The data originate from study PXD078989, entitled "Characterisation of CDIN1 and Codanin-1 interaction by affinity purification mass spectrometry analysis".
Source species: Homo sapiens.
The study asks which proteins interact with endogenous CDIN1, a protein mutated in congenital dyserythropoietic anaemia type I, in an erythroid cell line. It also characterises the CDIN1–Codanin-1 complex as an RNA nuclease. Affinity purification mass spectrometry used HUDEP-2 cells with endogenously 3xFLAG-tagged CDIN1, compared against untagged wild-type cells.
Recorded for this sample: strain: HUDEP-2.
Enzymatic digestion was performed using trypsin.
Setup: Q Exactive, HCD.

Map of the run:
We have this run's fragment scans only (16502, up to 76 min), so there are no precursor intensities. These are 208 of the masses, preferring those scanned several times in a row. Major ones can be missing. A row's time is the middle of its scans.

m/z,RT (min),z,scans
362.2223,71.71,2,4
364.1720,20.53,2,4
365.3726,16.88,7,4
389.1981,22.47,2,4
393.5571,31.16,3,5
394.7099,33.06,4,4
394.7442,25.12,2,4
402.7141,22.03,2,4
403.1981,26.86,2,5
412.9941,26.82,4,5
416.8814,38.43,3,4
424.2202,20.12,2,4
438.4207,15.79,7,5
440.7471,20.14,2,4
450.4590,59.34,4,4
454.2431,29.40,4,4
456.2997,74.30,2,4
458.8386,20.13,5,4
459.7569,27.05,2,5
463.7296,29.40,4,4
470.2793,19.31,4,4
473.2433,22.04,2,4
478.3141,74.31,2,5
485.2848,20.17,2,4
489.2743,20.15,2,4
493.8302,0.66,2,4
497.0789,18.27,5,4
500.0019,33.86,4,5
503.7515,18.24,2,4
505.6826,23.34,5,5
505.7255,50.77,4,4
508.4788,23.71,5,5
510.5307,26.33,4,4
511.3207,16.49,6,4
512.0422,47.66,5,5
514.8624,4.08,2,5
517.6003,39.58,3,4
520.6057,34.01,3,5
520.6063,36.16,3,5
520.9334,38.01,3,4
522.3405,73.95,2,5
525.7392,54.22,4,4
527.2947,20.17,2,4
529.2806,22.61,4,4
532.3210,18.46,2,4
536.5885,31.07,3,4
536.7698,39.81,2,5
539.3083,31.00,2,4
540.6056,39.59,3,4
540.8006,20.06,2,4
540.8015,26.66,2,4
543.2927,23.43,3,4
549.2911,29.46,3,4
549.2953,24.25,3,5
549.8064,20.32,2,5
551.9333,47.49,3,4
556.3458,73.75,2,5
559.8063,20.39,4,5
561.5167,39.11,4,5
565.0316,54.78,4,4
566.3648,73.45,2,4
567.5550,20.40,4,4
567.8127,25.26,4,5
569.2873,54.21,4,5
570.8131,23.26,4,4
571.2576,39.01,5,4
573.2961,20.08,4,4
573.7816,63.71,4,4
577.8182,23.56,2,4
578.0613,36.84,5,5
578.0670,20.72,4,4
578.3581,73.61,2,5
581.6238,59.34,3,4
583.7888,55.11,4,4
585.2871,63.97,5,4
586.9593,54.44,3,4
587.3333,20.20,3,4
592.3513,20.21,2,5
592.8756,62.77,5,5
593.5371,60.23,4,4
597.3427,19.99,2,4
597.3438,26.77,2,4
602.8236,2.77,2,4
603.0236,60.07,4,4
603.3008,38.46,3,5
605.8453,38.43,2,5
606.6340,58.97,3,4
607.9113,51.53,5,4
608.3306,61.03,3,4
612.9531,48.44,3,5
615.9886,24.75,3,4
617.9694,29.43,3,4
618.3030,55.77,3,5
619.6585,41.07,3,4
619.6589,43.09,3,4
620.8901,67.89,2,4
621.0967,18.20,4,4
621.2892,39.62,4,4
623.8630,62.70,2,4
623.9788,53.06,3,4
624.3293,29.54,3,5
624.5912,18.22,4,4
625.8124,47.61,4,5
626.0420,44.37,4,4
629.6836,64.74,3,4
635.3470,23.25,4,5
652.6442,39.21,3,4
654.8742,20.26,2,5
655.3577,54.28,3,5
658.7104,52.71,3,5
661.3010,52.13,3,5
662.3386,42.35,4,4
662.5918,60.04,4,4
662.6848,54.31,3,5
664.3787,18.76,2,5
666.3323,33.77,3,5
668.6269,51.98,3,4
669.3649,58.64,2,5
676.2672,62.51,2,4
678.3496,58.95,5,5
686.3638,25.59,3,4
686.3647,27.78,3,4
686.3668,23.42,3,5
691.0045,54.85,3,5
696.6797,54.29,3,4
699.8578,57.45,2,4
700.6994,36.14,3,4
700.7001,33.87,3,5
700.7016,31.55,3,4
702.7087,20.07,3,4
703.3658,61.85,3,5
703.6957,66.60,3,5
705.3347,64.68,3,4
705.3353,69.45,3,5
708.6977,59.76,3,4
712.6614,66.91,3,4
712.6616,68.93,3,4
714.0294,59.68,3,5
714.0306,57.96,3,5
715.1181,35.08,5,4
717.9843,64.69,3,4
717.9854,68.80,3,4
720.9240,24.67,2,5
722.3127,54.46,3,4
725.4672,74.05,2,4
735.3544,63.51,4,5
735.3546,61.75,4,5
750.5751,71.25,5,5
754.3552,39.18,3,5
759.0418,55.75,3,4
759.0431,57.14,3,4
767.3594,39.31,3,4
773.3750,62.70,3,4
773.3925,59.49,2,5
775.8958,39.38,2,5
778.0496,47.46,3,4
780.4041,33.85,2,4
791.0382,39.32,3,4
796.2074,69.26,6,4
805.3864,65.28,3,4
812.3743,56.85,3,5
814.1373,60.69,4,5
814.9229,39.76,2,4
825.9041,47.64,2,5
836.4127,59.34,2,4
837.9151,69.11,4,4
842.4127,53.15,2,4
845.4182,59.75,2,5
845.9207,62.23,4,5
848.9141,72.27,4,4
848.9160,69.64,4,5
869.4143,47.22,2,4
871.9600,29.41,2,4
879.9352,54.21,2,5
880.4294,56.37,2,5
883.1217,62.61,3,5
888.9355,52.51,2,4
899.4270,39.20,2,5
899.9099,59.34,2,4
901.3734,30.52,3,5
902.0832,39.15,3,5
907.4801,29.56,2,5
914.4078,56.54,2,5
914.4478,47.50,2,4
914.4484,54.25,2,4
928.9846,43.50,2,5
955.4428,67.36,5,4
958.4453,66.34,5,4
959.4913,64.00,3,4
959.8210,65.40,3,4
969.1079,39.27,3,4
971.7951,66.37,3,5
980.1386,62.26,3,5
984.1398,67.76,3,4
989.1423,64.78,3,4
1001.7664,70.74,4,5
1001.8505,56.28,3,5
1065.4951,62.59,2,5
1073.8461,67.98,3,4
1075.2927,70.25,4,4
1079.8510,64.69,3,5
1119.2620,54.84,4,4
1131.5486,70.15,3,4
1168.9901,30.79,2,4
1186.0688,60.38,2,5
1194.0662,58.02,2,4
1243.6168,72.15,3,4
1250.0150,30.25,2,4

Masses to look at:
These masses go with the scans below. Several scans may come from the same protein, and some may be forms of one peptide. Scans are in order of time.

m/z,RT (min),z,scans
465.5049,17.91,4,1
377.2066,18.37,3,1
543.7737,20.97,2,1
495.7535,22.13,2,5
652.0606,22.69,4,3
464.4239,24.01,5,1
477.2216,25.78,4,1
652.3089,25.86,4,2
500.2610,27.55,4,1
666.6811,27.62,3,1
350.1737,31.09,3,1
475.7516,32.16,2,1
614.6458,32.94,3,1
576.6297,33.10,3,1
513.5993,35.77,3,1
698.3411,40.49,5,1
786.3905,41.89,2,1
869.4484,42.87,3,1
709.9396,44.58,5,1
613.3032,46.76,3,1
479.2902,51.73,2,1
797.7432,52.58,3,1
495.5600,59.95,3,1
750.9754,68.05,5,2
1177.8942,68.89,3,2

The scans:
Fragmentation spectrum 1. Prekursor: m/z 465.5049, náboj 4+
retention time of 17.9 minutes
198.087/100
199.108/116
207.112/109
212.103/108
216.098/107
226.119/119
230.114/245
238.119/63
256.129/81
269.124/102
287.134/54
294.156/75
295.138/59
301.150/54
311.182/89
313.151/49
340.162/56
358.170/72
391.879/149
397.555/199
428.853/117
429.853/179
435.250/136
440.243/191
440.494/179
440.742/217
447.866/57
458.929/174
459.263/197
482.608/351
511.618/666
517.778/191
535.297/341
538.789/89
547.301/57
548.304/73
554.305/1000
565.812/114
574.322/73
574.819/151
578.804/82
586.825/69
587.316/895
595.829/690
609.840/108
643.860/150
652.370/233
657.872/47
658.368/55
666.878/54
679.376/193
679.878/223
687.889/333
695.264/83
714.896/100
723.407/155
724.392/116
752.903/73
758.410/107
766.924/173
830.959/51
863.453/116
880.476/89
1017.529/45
Assignments: int(GAS-H2O) = 198.087 | b2 = 199.108 | int(PGG) = 212.103 | int(GAS) = 216.098 | int(PGA) = 226.119 | int(ASA) = 230.114 | b3-H2O = 238.119 | b3 = 256.129 | int(GASA) = 287.134 | int(ASAA) = 301.150 | int(PGR) = 311.182 | int(PGAS) = 313.151 | y12+++ = 397.555 | y13+++ = 435.250 | y19++++ = 440.243 | y19++++ iso1 = 440.494 | y9++ = 440.742 | y14+++ = 458.929 | y14+++ iso1 = 459.263 | y15+++ = 482.608 | y16+++ = 511.618 | y17+++ = 535.297 | y11++ = 547.301 | y18+++ = 554.305 | y12-H2O++ = 586.825 | y12-NH3++ = 587.316 | y13-NH3++ = 643.860 | y13++ = 652.370 | y14-NH3++ = 679.376 | y14-NH3++ iso1 = 679.878 | y14++ = 687.889 | y15-NH3++ = 714.896 | y15++ = 723.407 | y16-NH3++ = 758.410 | y16++ = 766.924 | y18++ = 830.959 | y9-NH3 = 863.453 | y9 = 880.476
Possible peptides: {"TPGASAALPGRPGGPPRGSR": "99%"}

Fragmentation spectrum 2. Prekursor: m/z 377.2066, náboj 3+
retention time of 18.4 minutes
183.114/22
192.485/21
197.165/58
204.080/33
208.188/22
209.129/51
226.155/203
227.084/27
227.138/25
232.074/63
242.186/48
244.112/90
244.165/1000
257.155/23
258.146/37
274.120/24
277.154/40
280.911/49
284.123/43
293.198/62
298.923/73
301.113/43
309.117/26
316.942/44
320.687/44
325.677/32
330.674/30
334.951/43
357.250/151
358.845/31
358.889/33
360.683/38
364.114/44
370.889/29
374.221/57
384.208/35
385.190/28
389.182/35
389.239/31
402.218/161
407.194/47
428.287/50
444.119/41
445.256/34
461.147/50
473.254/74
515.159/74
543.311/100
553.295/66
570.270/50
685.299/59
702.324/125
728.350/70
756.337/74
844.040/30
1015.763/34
Assignments: int(C(cam)A-CO) = 204.080 | y2-H2O = 226.155 | y2-NH3 = 227.138 | int(C(cam)A) = 232.074 | b2 = 242.186 | y2 = 244.165 | int(IC(cam)) = 274.120 | int(AND) = 301.113 | y3 = 357.250 | a3 = 374.221 | b3-H2O = 384.208 | b3-NH3 = 385.190 | b3 = 402.218 | y4 = 428.287 | a4 = 445.256 | int(C(cam)AND) = 461.147 | b4 = 473.254 | y5 = 543.311 | b5-NH3 = 570.270 | b6-NH3 = 685.299 | b6 = 702.324 | b7-NH3 = 756.337
Possible peptides: {"KIC(cam)ANDAIPK": "99%"}

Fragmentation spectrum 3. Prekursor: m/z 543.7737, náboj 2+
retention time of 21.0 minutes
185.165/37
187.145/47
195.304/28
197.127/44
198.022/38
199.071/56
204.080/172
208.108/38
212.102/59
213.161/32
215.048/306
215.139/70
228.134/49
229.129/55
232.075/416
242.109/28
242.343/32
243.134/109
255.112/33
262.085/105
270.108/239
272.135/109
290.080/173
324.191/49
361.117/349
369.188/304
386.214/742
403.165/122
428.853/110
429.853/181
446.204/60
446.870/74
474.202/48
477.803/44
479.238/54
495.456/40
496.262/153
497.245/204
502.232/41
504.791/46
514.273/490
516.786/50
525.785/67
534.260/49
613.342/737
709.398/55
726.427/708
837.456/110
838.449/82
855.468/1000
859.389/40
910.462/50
Assignments: int(LV-CO) = 185.165 | a2 = 204.080 | int(PN) = 212.102 | int(LV) = 213.161 | int(EL-CO) = 215.139 | int(VQ) = 228.134 | b2 = 232.075 | int(EL) = 243.134 | int(C(cam)E-CO) = 262.085 | y2-NH3 = 272.135 | int(C(cam)E) = 290.080 | b3 = 361.117 | y3-NH3 = 369.188 | y3 = 386.214 | int(C(cam)EL) = 403.165 | a4 = 446.204 | b4 = 474.202 | y4-H2O = 496.262 | y4-NH3 = 497.245 | int(C(cam)ELV) = 502.232 | y4 = 514.273 | y5 = 613.342 | y6-NH3 = 709.398 | y6 = 726.427 | y7-H2O = 837.456 | y7-NH3 = 838.449 | y7 = 855.468
Possible peptides: {"AC(cam)ELVQPNR": "99%"}

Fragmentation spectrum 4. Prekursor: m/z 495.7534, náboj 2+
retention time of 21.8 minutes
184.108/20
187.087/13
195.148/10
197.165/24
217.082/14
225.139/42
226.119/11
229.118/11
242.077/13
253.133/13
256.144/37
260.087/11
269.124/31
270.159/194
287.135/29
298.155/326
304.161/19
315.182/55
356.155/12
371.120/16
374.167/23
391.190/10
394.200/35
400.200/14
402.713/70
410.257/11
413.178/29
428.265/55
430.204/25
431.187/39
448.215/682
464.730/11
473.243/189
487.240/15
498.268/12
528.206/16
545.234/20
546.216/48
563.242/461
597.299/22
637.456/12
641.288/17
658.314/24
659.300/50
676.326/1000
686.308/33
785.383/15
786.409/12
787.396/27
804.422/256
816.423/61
Assignments: int(SE) = 217.082 | int(ID) = 229.118 | int(DGS-H2O) = 242.077 | int(DGS) = 260.087 | y2-NH3 = 287.135 | b2-NH3 = 298.155 | y2 = 304.161 | b2 = 315.182 | y3-NH3 = 374.167 | y3 = 391.190 | y7-NH3++ = 394.200 | y7++ = 402.713 | b3-H2O = 410.257 | b3 = 428.265 | y4-H2O = 430.204 | y4-NH3 = 431.187 | y4 = 448.215 | parent-NH3++ = 487.240 | y5-H2O = 545.234 | y5-NH3 = 546.216 | y5 = 563.242 | y6-H2O = 658.314 | y6-NH3 = 659.300 | y6 = 676.326 | y7-H2O = 786.409 | y7-NH3 = 787.396 | y7 = 804.422
Possible peptides: {"WKIDGSER": "99%"}

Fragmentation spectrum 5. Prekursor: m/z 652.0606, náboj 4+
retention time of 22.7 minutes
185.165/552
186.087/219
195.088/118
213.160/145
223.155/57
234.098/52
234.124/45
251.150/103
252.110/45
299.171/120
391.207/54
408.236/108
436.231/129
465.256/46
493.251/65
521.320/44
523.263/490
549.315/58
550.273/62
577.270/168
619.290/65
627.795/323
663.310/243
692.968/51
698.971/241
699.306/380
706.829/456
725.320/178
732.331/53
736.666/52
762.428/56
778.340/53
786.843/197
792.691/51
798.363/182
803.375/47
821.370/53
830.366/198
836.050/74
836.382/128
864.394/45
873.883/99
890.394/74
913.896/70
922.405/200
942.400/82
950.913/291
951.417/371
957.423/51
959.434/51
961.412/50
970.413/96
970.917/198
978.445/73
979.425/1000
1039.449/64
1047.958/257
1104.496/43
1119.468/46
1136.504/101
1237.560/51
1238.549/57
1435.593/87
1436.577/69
Assignments: a2 = 185.165 | int(GQ) = 186.087 | int(HG) = 195.088 | b2 = 213.160 | int(LH-CO) = 223.155 | int(LH) = 251.150 | int(HGG) = 252.110 | int(LGQ) = 299.171 | int(GQLH) = 436.231 | y4 = 523.263 | y10++ = 577.270 | y11-NH3++ = 619.290 | y11++ = 627.795 | y12++ = 663.310 | y20+++ = 698.971 | y20+++ iso1 = 699.306 | y13++ = 706.829 | y6 = 725.320 | y21+++ = 736.666 | b8 = 762.428 | y14-NH3++ = 778.340 | y14++ = 786.843 | y23+++ = 798.363 | y15++ = 830.366 | y24+++ = 836.050 | y24+++ iso1 = 836.382 | y7-NH3 = 864.394 | y16++ = 873.883 | y17-NH3++ = 913.896 | y17++ = 922.405 | y18-NH3++ = 942.400 | y18++ = 950.913 | y18++ iso1 = 951.417 | y19-H2O++ = 970.413 | y19-NH3++ = 970.917 | y8-NH3 = 978.445 | y19++ = 979.425 | y20-NH3++ = 1039.449 | y20++ = 1047.958 | y21++ = 1104.496 | y10-NH3 = 1136.504 | y11-NH3 = 1237.560
Possible peptides: {"VLGQLHGGPSSC(cam)SATGTNRSDQYGR": "99%"}

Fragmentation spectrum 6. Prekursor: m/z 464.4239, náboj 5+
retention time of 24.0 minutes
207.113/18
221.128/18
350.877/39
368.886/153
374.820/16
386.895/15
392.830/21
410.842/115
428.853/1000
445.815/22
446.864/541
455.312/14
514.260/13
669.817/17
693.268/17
Assignments: y4 = 514.260 | y11++ = 669.817
Possible peptides: {"GNTFTC(cam)SVLHEGLHNHHTEK": "60%"}

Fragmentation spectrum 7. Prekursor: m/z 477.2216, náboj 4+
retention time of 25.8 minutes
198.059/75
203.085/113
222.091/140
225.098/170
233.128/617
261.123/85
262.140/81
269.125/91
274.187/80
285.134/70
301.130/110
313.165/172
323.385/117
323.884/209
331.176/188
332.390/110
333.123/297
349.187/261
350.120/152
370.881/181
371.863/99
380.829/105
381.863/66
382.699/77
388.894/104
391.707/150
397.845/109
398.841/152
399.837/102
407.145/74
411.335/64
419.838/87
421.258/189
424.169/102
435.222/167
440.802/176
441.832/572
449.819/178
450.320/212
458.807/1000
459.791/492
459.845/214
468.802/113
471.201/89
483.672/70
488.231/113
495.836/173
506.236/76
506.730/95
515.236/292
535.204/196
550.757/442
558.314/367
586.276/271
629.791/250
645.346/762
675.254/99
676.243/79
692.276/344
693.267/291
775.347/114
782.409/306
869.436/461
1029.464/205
Assignments: b2 = 203.085 | y2 = 274.187 | int(M(ox)GQ) = 333.123 | b3 = 350.120 | y6-H2O++ = 382.699 | y6++ = 391.707 | b4 = 407.145 | y3 = 421.258 | y7++ = 435.222 | b5-CH4SO = 471.201 | y8-H2O++ = 506.236 | y8-NH3++ = 506.730 | y8++ = 515.236 | b5 = 535.204 | y9++ = 550.757 | y4 = 558.314 | y10++ = 586.276 | y11++ = 629.791 | y5 = 645.346 | y6 = 782.409 | y7 = 869.436 | y8 = 1029.464
Possible peptides: {"AMM(ox)GQLSAAC(cam)SHSHFVR": "95%"}

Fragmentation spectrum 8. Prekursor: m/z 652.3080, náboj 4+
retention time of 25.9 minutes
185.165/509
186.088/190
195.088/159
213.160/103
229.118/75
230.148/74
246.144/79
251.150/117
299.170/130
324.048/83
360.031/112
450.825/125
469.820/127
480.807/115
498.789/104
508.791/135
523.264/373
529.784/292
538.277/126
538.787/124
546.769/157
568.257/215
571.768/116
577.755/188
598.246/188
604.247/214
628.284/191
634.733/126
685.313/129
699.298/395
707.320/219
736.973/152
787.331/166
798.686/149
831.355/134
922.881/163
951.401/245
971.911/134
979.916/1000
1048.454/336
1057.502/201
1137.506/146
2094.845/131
Relative to scan 5, this peptide measures about 0.99 Da heavier. Shared peaks include scan 5's b2 and y4. Moved by the same mass, divided by the ion's charge: that scan's y10++ to 577.755, y11++ to 628.284, y13++ to 707.320, y14++ to 787.331, y17++ to 922.881.
Assignments: a2 = 185.165 | int(GQ) = 186.088 | int(HG) = 195.088 | b2 = 213.160 | int(LH) = 251.150 | int(LGQ) = 299.170 | y4 = 523.264 | y10++ = 577.755 | y11++ = 628.284 | y20+++ = 699.298 | y13++ = 707.320 | y14++ = 787.331 | y23+++ = 798.686 | y17++ = 922.881 | y18++ = 951.401 | y19++ = 979.916 | y20++ = 1048.454
Possible peptides: {"VLGQLHGGPSSC(cam)SATGTN(deam)RSDQYGR": "80%"}

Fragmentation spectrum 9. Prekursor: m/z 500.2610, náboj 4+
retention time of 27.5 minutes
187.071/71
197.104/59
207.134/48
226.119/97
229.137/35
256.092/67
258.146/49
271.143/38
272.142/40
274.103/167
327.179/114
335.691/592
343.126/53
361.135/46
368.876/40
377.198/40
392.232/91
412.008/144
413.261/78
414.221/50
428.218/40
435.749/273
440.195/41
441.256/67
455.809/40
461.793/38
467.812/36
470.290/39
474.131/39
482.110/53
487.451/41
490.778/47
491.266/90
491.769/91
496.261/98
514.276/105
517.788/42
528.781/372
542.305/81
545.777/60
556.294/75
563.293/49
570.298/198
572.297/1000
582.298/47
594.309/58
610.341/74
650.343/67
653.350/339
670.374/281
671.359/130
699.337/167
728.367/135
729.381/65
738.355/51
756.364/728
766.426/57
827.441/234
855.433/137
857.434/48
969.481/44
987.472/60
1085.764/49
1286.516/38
Assignments: int(EG) = 187.071 | int(PGA) = 226.119 | int(SGE-H2O) = 256.092 | int(SGE) = 274.103 | y7-NH3++ = 327.179 | y7++ = 335.691 | int(SGES) = 361.135 | y8++ = 392.232 | a5 = 413.261 | b9++ = 428.218 | y9++ = 435.749 | b5 = 441.256 | y10-H2O++ = 491.266 | y10-H2O++ iso1 = 491.769 | int(PGAGGR) = 496.261 | y11++ = 528.781 | a6 = 542.305 | y6-NH3 = 556.294 | y12-H2O++ = 563.293 | b6 = 570.298 | y12++ = 572.297 | y14++ = 650.343 | y7-NH3 = 653.350 | y7 = 670.374 | b7 = 699.337 | a8 = 728.367 | b8-H2O = 738.355 | b8 = 756.364 | y8-NH3 = 766.426 | a9 = 827.441 | b9 = 855.433
Possible peptides: {"GGRGLEEGVSGESLPGAGGRR": "90%"}

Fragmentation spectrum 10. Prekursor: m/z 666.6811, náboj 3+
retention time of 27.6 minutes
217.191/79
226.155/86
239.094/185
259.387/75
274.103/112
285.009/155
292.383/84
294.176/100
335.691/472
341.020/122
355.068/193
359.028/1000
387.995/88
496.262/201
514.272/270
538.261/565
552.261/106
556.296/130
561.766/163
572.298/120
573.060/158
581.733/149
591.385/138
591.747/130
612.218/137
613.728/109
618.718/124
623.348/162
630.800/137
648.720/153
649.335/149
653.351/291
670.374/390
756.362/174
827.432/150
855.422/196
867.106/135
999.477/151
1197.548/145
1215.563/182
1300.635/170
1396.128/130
Same neutral mass as scan 9, at another charge and at about the same time. Recurring here: scan 9's b8, b9, y7, y7++ and y12++.
Assignments: int(SGE) = 274.103 | y7++ = 335.691 | int(PGAGGR) = 496.262 | y6-NH3 = 556.296 | y12++ = 572.298 | y7-NH3 = 653.351 | y7 = 670.374 | b8 = 756.362 | a9 = 827.432 | b9 = 855.422 | b11 = 999.477 | b13-H2O = 1197.548 | b13 = 1215.563
Possible peptides: {"GGRGLEEGVSGESLPGAGGRR": "90%"}

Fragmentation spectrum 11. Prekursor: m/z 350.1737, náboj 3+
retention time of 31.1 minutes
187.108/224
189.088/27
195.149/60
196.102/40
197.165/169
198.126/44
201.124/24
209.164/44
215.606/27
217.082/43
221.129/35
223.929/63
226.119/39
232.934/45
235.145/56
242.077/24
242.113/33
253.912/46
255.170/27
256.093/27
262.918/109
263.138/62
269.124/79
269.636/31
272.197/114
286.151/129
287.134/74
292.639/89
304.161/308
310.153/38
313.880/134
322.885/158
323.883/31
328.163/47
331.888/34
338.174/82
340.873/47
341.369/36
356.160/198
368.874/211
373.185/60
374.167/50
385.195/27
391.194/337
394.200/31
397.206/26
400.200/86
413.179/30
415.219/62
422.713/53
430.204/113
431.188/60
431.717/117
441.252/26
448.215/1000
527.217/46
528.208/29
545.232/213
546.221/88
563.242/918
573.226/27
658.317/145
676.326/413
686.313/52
Compared with scan 4, the neutral mass is about 58.01 Da heavier. The peaks in common include scan 4's y2, y3, y4, y5 and y6. Shifted by that mass, divided by the ion's charge: that scan's b2 to 373.185, y7++ to 431.717.
Assignments: int(SE-CO) = 189.088 | y3++ = 196.102 | y4-H2O++ = 215.606 | int(SE) = 217.082 | y2-H2O = 286.151 | y2-NH3 = 287.134 | b4-NH3++ = 292.639 | y2 = 304.161 | b2-NH3 = 356.160 | b2 = 373.185 | y3-NH3 = 374.167 | y3 = 391.194 | int(K(cm)ID) = 415.219 | y7-H2O++ = 422.713 | y4-H2O = 430.204 | y4-NH3 = 431.188 | y7++ = 431.717 | y4 = 448.215 | y5-H2O = 545.232 | y5-NH3 = 546.221 | y5 = 563.242 | b5 = 658.317 | y6 = 676.326
Possible peptides: {"WK(cm)IDGSER": "75%"}

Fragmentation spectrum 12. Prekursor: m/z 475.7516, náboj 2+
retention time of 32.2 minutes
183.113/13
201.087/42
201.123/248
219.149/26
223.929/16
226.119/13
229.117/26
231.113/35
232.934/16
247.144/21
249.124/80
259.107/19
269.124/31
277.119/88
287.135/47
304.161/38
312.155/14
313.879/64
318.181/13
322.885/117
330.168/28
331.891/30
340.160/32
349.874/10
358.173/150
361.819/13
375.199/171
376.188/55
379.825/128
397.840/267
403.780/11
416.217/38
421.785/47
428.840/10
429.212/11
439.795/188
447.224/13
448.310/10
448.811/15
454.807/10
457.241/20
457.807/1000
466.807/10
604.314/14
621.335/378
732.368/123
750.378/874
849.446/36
Assignments: b2-H2O = 183.113 | int(AE) = 201.087 | b2 = 201.123 | int(FV-CO) = 219.149 | int(VE) = 229.117 | int(FV) = 247.144 | int(EF-CO) = 249.124 | int(EF-H2O) = 259.107 | int(EF) = 277.119 | y2-NH3 = 287.135 | y2 = 304.161 | b3-H2O = 312.155 | int(FVA) = 318.181 | b3 = 330.168 | y3-NH3 = 358.173 | y3 = 375.199 | int(VEF) = 376.188 | y7-H2O++ = 416.217 | int(EFVA) = 447.224 | y4-NH3 = 457.241 | y5-NH3 = 604.314 | y5 = 621.335 | y6-H2O = 732.368 | y6 = 750.378 | y7 = 849.446
Possible peptides: {"TVEFVAER": "99%"}

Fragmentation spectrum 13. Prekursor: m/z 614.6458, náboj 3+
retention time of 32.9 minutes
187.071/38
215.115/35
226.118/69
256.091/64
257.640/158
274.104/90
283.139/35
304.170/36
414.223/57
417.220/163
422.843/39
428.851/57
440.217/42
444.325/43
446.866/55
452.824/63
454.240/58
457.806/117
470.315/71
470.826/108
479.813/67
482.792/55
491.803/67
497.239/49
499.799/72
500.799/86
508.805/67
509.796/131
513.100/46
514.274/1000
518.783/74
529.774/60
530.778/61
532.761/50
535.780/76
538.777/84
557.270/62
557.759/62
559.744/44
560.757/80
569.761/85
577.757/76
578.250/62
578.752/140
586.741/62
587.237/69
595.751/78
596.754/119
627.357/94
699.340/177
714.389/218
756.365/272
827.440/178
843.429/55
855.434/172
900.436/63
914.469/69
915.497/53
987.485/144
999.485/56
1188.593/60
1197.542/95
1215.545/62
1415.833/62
Compared with scan 9, this peptide measures about 156.10 Da lighter. Recurring here: that scan's b7, b8 and b9. Shifted by that mass, divided by the ion's charge: scan 9's y7 to 514.274 (y6 here), y7++ to 257.640 (y6++ here).
Assignments: int(EG) = 187.071 | y2-NH3 = 215.115 | int(PGA) = 226.118 | int(SGE-H2O) = 256.091 | y6++ = 257.640 | int(SGE) = 274.104 | int(PGAG) = 283.139 | y5 = 417.220 | y6 = 514.274 | y7 = 627.357 | b7 = 699.340 | y8 = 714.389 | b8 = 756.365 | a9 = 827.440 | y9 = 843.429 | b9 = 855.434 | y11 = 987.485 | b11 = 999.485 | b13-H2O = 1197.542
Possible peptides: {"GGRGLEEGVSGESLPGAGGR": "90%"}

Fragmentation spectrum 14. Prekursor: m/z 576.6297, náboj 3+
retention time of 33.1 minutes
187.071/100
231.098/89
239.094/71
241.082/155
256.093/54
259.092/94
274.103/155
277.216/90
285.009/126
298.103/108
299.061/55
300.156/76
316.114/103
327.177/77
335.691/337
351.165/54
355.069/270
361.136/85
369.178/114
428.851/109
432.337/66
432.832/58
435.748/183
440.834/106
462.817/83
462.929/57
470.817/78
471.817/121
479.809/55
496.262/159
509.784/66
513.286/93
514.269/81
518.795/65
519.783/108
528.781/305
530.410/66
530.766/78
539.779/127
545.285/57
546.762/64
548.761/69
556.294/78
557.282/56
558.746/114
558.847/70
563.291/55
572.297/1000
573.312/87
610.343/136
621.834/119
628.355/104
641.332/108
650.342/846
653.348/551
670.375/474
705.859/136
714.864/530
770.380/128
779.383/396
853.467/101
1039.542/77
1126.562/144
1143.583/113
Relative to scan 9, this peptide measures about 270.15 Da lighter. Shared peaks include that scan's y7, y7++, y9++, y11++, y12++ and y14++. Moved by the same mass: that scan's b6 to 300.156 (b3 here).
Assignments: int(EG) = 187.071 | int(EE-CO) = 231.098 | int(EE-H2O) = 241.082 | int(SGE-H2O) = 256.093 | int(EE) = 259.092 | int(SGE) = 274.103 | int(EEG-H2O) = 298.103 | b3 = 300.156 | int(EEG) = 316.114 | y7-NH3++ = 327.177 | y7++ = 335.691 | int(SGES) = 361.136 | y9++ = 435.748 | int(PGAGGR) = 496.262 | y11++ = 528.781 | y6-NH3 = 556.294 | y12-H2O++ = 563.291 | y12++ = 572.297 | y13++ = 621.834 | y14-H2O++ = 641.332 | y14++ = 650.342 | y7-NH3 = 653.348 | y7 = 670.375 | y15-H2O++ = 705.859 | y15++ = 714.864 | y16-H2O++ = 770.380 | y16++ = 779.383 | y9-NH3 = 853.467 | y12-NH3 = 1126.562 | y12 = 1143.583
Possible peptides: {"GLEEGVSGESLPGAGGRR": "99%"}

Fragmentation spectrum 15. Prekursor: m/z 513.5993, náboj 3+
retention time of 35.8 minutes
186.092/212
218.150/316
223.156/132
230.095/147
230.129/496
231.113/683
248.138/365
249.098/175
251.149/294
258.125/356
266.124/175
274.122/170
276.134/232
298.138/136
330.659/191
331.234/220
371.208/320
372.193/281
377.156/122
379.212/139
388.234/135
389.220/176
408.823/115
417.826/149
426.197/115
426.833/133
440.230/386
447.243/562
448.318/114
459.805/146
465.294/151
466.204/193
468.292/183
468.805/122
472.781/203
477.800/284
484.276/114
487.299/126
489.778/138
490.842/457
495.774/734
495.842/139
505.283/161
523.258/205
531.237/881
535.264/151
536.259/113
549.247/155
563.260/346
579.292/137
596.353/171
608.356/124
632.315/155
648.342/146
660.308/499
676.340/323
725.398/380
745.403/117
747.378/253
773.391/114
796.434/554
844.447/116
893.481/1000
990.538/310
Assignments: y2 = 218.150 | int(HL-CO) = 223.156 | a2 = 248.138 | int(HL) = 251.149 | b2-H2O = 258.125 | int(QH) = 266.124 | int(LC(cam)) = 274.122 | b2 = 276.134 | int(PAE) = 298.138 | y3 = 331.234 | b3-H2O = 371.208 | b3-NH3 = 372.193 | int(QHL) = 379.212 | b3 = 389.220 | int(PAEQ) = 426.197 | y8++ = 447.243 | int(AEQH) = 466.204 | y4 = 468.292 | y9++ = 495.774 | b4-H2O = 531.237 | b4 = 549.247 | int(PAEQH) = 563.260 | y5 = 596.353 | int(PPAEQH) = 660.308 | int(PAEQHL) = 676.340 | y6 = 725.398 | y7 = 796.434 | y8 = 893.481 | y9 = 990.538
Possible peptides: {"QFLC(cam)PPAEQHLAK": "99%"}

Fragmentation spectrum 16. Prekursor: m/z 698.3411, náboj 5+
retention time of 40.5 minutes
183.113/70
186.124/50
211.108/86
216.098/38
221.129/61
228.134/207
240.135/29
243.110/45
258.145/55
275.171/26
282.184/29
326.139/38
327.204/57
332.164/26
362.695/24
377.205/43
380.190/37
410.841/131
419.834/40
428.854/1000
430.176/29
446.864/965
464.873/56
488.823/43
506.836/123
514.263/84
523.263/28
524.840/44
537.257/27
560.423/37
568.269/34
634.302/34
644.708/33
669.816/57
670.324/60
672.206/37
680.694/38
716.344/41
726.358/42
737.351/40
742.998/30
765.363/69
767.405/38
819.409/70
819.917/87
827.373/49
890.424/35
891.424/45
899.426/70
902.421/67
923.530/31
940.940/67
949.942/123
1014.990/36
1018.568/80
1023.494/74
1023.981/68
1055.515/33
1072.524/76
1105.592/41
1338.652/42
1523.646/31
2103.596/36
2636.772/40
Assignments: b2-NH3 = 211.108 | b2 = 228.134 | int(AGN) = 243.110 | y2-H2O = 258.145 | b3 = 327.204 | y3 = 377.205 | int(LHE) = 380.190 | y4 = 514.263 | y5-NH3 = 634.302 | y11++ = 669.816 | y11++ iso1 = 670.324 | y18+++ = 716.344 | y12++ = 726.358 | y6 = 765.363 | b7-NH3 = 767.405 | y14++ = 819.409 | y14++ iso1 = 819.917 | y15-H2O++ = 890.424 | y15++ = 899.426 | y7 = 902.421 | y16-H2O++ = 940.940 | y16++ = 949.942 | y17++ = 1023.494 | y9-NH3 = 1055.515 | y9 = 1072.524 | y11 = 1338.652
Possible peptides: {"LNVQKSNWEAGNTFTC(cam)SVLHEGLHNHHTEK": "90%"}

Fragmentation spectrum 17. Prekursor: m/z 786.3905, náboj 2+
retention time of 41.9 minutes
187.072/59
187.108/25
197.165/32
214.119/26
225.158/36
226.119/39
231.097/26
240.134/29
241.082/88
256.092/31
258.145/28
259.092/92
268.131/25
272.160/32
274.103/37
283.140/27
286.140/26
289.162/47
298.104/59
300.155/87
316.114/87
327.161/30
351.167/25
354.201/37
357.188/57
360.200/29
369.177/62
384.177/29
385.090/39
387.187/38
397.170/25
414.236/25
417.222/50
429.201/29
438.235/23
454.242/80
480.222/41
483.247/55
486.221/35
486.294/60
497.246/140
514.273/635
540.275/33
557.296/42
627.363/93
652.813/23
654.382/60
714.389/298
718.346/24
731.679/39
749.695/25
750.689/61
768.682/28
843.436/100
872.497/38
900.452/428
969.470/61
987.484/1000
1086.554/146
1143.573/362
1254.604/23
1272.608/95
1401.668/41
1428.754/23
Relative to scan 14, this peptide measures about 156.10 Da lighter. Shared peaks include that scan's b3. Moved by the same mass: that scan's y7 to 514.273 (y6 here), y12 to 987.484 (y11 here).
Assignments: int(EG) = 187.072 | int(VS) = 187.108 | int(PGA) = 226.119 | int(EE-CO) = 231.097 | int(EE-H2O) = 241.082 | int(SGE-H2O) = 256.092 | int(EE) = 259.092 | int(EGV-H2O) = 268.131 | a3 = 272.160 | int(SGE) = 274.103 | int(PGAG) = 283.140 | int(EGV) = 286.140 | y3 = 289.162 | int(EEG-H2O) = 298.104 | b3 = 300.155 | int(EEG) = 316.114 | y4 = 360.200 | int(GESL) = 387.187 | y5 = 417.222 | b4 = 429.201 | b5 = 486.221 | y6-NH3 = 497.246 | y6 = 514.273 | y7 = 627.363 | y8 = 714.389 | y9 = 843.436 | y10 = 900.452 | y11-H2O = 969.470 | y11 = 987.484 | y12 = 1086.554 | y13 = 1143.573 | y14-H2O = 1254.604 | y14 = 1272.608 | y15 = 1401.668
Possible peptides: {"GLEEGVSGESLPGAGGR": "99%"}

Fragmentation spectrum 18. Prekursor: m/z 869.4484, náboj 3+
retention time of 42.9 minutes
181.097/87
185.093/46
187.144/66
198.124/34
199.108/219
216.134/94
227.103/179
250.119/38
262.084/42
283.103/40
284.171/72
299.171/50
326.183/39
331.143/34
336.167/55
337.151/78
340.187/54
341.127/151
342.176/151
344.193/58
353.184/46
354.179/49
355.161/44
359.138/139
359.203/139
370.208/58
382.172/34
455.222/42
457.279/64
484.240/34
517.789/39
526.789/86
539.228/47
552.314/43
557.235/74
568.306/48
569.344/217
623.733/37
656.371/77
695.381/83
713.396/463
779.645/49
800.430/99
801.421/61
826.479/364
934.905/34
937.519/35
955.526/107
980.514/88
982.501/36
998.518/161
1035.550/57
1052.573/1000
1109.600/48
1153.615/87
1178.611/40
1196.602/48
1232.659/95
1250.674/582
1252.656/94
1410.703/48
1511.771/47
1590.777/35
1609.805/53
Assignments: int(SP) = 185.093 | b2-H2O = 198.124 | b2-NH3 = 199.108 | b2 = 216.134 | int(PE) = 227.103 | int(TC(cam)) = 262.084 | b5-H2O++ = 284.171 | b3-H2O = 326.183 | int(PEL) = 340.187 | int(PTC(cam)-H2O) = 341.127 | y3-NH3 = 342.176 | b3 = 344.193 | int(PTC(cam)) = 359.138 | y3 = 359.203 | int(QLQ) = 370.208 | b4 = 457.279 | int(PELGS) = 484.240 | y10-H2O++ = 517.789 | y10++ = 526.789 | y5-NH3 = 552.314 | int(PTPTC(cam)) = 557.235 | b5-NH3 = 568.306 | y5 = 569.344 | y6 = 656.371 | b6-H2O = 695.381 | b6 = 713.396 | b7 = 800.430 | y8 = 826.479 | y9-H2O = 937.519 | y9 = 955.526 | b9-H2O = 980.514 | b9 = 998.518 | y10-NH3 = 1035.550 | y10 = 1052.573 | y11 = 1153.615 | b11-H2O = 1178.611 | y12-H2O = 1232.659 | y12 = 1250.674 | y13 = 1410.703 | y14 = 1511.771 | y15-H2O = 1590.777
Possible peptides: {"SKQLQQSPTPTC(cam)PTPELGSPLPSR": "99%"}

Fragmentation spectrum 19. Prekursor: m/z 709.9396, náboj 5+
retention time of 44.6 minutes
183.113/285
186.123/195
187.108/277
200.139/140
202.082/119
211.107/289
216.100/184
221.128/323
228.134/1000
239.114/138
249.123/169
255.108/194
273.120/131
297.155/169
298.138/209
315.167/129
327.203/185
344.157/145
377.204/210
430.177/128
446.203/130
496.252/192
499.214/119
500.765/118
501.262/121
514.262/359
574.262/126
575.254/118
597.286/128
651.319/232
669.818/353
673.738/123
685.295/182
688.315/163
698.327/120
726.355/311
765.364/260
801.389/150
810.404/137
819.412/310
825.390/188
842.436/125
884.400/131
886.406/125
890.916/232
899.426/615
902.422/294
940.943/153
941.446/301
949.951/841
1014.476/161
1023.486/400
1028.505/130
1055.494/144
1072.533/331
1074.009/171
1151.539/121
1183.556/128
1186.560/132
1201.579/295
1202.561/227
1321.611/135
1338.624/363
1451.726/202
Compared with scan 16, the neutral mass is about 57.99 Da heavier. Shared peaks include scan 16's y9, y11, y11++, y12++, y14++, y15++, y16++ and y17++.
Assignments: int(SV) = 187.108 | a2 = 200.139 | int(SN) = 202.082 | b2-NH3 = 211.107 | int(NT) = 216.100 | b2 = 228.134 | int(HT) = 239.114 | y4-NH3++ = 249.123 | int(GNT-H2O) = 255.108 | int(GNT) = 273.120 | int(QK(cm)) = 315.167 | b3 = 327.203 | int(AGNT) = 344.157 | y3 = 377.204 | y4-H2O = 496.252 | y4 = 514.262 | int(K(cm)SNW) = 574.262 | y5 = 651.319 | y11++ = 669.818 | y12++ = 726.355 | y6 = 765.364 | y14-H2O++ = 810.404 | y14++ = 819.412 | b21+++ = 825.390 | b7 = 842.436 | y15-NH3++ = 890.916 | y15++ = 899.426 | y7 = 902.422 | y16-H2O++ = 940.943 | y16-H2O++ iso1 = 941.446 | y16++ = 949.951 | y17-H2O++ = 1014.476 | y17++ = 1023.486 | y9-NH3 = 1055.494 | y9 = 1072.533 | y18++ = 1074.009 | y10-H2O = 1183.556 | y10 = 1201.579 | y11-NH3 = 1321.611 | y11 = 1338.624 | y12 = 1451.726
Possible peptides: {"LNVQK(cm)SNWEAGNTFTC(cam)SVLHEGLHNHHTEK": "70%"}

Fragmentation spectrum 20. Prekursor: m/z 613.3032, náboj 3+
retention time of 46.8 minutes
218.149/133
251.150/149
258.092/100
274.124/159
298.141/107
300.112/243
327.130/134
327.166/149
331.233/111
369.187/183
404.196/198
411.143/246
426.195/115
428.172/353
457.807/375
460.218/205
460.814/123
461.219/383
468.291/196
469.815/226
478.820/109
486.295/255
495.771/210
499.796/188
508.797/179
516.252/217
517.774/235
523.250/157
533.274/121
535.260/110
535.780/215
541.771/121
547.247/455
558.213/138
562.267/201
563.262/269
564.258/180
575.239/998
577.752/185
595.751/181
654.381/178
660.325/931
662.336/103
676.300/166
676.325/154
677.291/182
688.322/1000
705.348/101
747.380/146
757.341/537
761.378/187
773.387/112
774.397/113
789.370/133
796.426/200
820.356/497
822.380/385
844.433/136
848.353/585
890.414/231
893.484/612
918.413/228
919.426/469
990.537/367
Against scan 15, the neutral mass is about 299.11 Da heavier. The peaks in common include scan 15's y2, y3, y4, y7, y8, y9 and y9++. Moved by the same mass: scan 15's b2 to 575.239 (b4 here), b3 to 688.322 (b5 here), b4 to 848.353 (b6 here).
Assignments: y2 = 218.149 | int(PAE) = 298.141 | b2-NH3 = 300.112 | y3 = 331.233 | b3-NH3 = 411.143 | int(PAEQ) = 426.195 | b3 = 428.172 | y4 = 468.291 | y9++ = 495.771 | int(PPAEQ) = 523.250 | a4 = 547.247 | b4-NH3 = 558.213 | b4 = 575.239 | a5 = 660.325 | b11-NH3++ = 677.291 | b5 = 688.322 | y13++ = 761.378 | y7 = 796.426 | a6 = 820.356 | b6 = 848.353 | y8 = 893.484 | y9 = 990.537
Possible peptides: {"C(cam)RQ(-nh3)FLC(cam)PPAEQHLAK": "75%"}

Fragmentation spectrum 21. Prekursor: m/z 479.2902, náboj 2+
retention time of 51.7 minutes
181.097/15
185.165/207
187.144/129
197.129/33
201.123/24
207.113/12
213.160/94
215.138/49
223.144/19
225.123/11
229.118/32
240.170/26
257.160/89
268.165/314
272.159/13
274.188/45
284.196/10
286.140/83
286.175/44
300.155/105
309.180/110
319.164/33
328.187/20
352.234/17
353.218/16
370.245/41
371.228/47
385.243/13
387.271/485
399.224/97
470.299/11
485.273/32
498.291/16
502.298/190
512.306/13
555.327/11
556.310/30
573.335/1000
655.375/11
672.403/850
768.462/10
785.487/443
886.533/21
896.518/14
Assignments: int(LV-CO) = 185.165 | int(TL-CO) = 187.144 | int(TL-H2O) = 197.129 | int(DL-CO) = 201.123 | int(LV) = 213.160 | int(TL) = 215.138 | int(DL) = 229.118 | y2-NH3 = 257.160 | b3-H2O = 268.165 | y2 = 274.188 | int(LVA) = 284.196 | int(VAD) = 286.140 | b3 = 286.175 | int(ADL) = 300.155 | int(DLV) = 328.187 | y3-NH3 = 370.245 | b4 = 385.243 | y3 = 387.271 | int(LVAD) = 399.224 | y4-NH3 = 485.273 | y4 = 502.298 | y5-H2O = 555.327 | y5-NH3 = 556.310 | y5 = 573.335 | y6-NH3 = 655.375 | y6 = 672.403 | y7-NH3 = 768.462 | y7 = 785.487 | y8 = 886.533
Possible peptides: {"ATLVADLVR": "99%"}

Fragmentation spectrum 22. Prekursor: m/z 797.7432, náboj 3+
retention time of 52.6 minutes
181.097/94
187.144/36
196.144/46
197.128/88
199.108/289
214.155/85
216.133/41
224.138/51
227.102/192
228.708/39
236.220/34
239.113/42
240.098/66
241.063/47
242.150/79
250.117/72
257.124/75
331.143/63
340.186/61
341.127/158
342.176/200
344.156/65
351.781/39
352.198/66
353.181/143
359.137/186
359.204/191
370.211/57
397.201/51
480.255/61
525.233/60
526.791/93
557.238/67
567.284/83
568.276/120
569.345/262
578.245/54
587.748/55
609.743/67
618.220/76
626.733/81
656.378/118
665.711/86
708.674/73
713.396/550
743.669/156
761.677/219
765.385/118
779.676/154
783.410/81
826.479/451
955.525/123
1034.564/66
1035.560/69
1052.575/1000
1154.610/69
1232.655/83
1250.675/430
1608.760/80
Against scan 18, this peptide measures about 215.12 Da lighter. Recurring here: that scan's y3, y5, y6, y8, y9, y10, y10++ and y12.
Assignments: int(PT-H2O) = 181.097 | int(PT) = 199.108 | a2 = 214.155 | b2-H2O = 224.138 | int(PE) = 227.102 | b2 = 242.150 | int(QQ) = 257.124 | int(PEL) = 340.186 | int(PTC(cam)-H2O) = 341.127 | y3-NH3 = 342.176 | int(QQS) = 344.156 | b3-H2O = 352.198 | b3-NH3 = 353.181 | int(PTC(cam)) = 359.137 | y3 = 359.204 | b3 = 370.211 | b4-H2O = 480.255 | y10++ = 526.791 | int(PTPTC(cam)) = 557.238 | b5-H2O = 567.284 | b5-NH3 = 568.276 | y5 = 569.345 | y6 = 656.378 | y7 = 713.396 | b7-H2O = 765.385 | y8 = 826.479 | y9 = 955.525 | y10-H2O = 1034.564 | y10-H2O iso1 = 1035.560 | y10 = 1052.575 | y12-H2O = 1232.655 | y12 = 1250.675
Possible peptides: {"QLQQSPTPTC(cam)PTPELGSPLPSR": "99%"}

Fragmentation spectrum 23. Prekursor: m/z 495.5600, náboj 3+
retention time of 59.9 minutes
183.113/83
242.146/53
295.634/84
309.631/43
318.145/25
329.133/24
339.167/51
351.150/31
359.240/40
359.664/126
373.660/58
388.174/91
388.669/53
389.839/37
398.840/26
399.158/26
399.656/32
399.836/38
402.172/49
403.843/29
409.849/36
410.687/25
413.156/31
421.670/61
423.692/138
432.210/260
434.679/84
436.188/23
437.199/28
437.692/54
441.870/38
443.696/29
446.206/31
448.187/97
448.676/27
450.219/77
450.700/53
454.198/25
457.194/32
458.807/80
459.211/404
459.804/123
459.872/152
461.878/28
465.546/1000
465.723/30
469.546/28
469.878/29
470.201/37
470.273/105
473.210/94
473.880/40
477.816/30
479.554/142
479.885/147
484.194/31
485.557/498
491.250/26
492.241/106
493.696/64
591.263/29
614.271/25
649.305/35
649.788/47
Assignments: -
Possible peptides: no peptide assigned

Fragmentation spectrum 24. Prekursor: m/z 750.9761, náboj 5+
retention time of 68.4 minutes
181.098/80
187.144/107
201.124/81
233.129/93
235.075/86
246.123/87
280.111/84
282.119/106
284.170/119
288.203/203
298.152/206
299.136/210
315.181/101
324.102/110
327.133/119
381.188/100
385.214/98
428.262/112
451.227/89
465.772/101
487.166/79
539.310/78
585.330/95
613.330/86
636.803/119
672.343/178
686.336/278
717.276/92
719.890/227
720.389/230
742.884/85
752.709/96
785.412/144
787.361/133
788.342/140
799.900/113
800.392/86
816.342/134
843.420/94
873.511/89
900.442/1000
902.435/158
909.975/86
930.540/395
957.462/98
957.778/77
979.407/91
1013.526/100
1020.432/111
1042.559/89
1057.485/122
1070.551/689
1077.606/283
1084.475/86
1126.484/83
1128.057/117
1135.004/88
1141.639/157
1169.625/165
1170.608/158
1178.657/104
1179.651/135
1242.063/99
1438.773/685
Assignments: y5++ = 298.152 | b6 = 672.343 | b7 = 785.412 | y7 = 843.420 | b8 = 900.442 | y15++ = 902.435 | y16-H2O++ = 957.462
Possible peptides: {"C(cam)ARVQGLDTSEGLLLFGKEHFYVIDGFTM(ox)TATR with an M+2 precursor": "35%"}

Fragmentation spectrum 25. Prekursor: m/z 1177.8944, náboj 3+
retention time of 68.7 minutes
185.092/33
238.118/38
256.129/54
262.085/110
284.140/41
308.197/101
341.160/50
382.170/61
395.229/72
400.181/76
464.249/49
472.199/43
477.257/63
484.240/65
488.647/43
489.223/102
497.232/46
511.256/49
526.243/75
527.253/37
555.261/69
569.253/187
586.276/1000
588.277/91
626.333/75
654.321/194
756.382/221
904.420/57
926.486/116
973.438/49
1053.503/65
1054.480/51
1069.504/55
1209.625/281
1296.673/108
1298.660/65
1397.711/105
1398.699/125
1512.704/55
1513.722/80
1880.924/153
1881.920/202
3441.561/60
Assignments: int(SP) = 185.092 | int(PSA-H2O) = 238.118 | int(PSA) = 256.129 | b2 = 262.085 | int(PW) = 284.140 | int(PPI) = 308.197 | int(PWG) = 341.160 | int(SPPI) = 395.229 | int(PSSQ) = 400.181 | y4-NH3 = 472.199 | int(PSALD) = 484.240 | y4 = 489.223 | int(PSSQP) = 497.232 | int(PPISC(cam)) = 555.261 | y5-NH3 = 569.253 | y5 = 586.276 | y7 = 756.382 | b8 = 904.420 | y9 = 926.486 | b9-H2O = 973.438 | y11 = 1209.625 | y12 = 1296.673 | y13 = 1397.711 | y14 = 1512.704 | y18 = 1880.924 | y18 iso1 = 1881.920
Possible peptides: {"TC(cam)FTSPPISC(cam)VPSSQPSALDTSPWGLGLPPGC(cam)R with an M+2 precursor": "90%"}

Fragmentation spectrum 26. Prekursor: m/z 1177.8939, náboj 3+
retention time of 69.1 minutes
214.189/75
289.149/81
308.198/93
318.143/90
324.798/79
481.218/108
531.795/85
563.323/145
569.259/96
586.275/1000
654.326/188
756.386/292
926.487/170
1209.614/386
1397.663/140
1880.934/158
Assignments: int(PPI) = 308.198 | y5 = 586.275 | int(PPISC(cam)V) = 654.326 | y7 = 756.386 | y9 = 926.487 | y11 = 1209.614 | y18 = 1880.934
Possible peptides: {"TC(cam)FTSPPISC(cam)VPSSQPSALDTSPWGLGLPPGC(cam)R with an M+2 precursor": "60%"}

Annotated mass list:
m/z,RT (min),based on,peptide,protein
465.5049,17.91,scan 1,TPGASAALPGRPGGPPRGSR,CDAN1
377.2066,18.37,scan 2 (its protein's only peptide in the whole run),KIC(cam)ANDAIPK,TMA16 (rests on one peptide)
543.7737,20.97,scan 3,AC(cam)ELVQPNR,CDAN1
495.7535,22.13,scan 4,WKIDGSER,-
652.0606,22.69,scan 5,VLGQLHGGPSSC(cam)SATGTNRSDQYGR,"Protease 1 (P15636) of Achromobacter lyticus, a contaminant"
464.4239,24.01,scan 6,GNTFTC(cam)SVLHEGLHNHHTEK (uncertain),-
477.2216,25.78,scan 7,AMM(ox)GQLSAAC(cam)SHSHFVR,CDAN1
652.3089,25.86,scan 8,VLGQLHGGPSSC(cam)SATGTN(deam)RSDQYGR (uncertain),"Protease 1 (P15636) of Achromobacter lyticus, a contaminant, if the peptide is right"
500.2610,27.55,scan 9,GGRGLEEGVSGESLPGAGGRR,CDAN1
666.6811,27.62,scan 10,GGRGLEEGVSGESLPGAGGRR,CDAN1
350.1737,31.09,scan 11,WK(cm)IDGSER (uncertain),-
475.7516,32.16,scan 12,TVEFVAER,CDAN1
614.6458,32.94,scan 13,GGRGLEEGVSGESLPGAGGR,CDAN1
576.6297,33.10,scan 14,GLEEGVSGESLPGAGGRR,CDAN1
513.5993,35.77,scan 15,QFLC(cam)PPAEQHLAK,CDAN1
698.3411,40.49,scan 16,LNVQKSNWEAGNTFTC(cam)SVLHEGLHNHHTEK,-
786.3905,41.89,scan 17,GLEEGVSGESLPGAGGR,CDAN1
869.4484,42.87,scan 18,SKQLQQSPTPTC(cam)PTPELGSPLPSR,CDAN1
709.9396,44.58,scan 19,LNVQK(cm)SNWEAGNTFTC(cam)SVLHEGLHNHHTEK (uncertain),-
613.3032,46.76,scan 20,C(cam)RQ(-nh3)FLC(cam)PPAEQHLAK (uncertain),"CDAN1, if the peptide is right"
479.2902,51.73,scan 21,ATLVADLVR,CDAN1
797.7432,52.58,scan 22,QLQQSPTPTC(cam)PTPELGSPLPSR,CDAN1
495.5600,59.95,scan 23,no label,-
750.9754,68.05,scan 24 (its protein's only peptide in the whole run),C(cam)ARVQGLDTSEGLLLFGKEHFYVIDGFTM(ox)TATR with an M+2 precursor (only a guess),"WDFY3, if the peptide is right (rests on one peptide)"
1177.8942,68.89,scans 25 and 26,TC(cam)FTSPPISC(cam)VPSSQPSALDTSPWGLGLPPGC(cam)R with an M+2 precursor,CDAN1

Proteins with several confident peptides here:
- Scans 1, 3, 7, 9, 10, 12, 13, 14, 15, 17, 18, 21, 22 and 25: 13 peptides of Codanin-1 (CDAN1, Q8IWY9). These scans cover residues 75-94, 132-152, 213-245, 259-282, 487-503, 865-872, 883-891, 1068-1080 and 1212-1220 of its 1227 residues. Scans 20 and 26 may belong here too.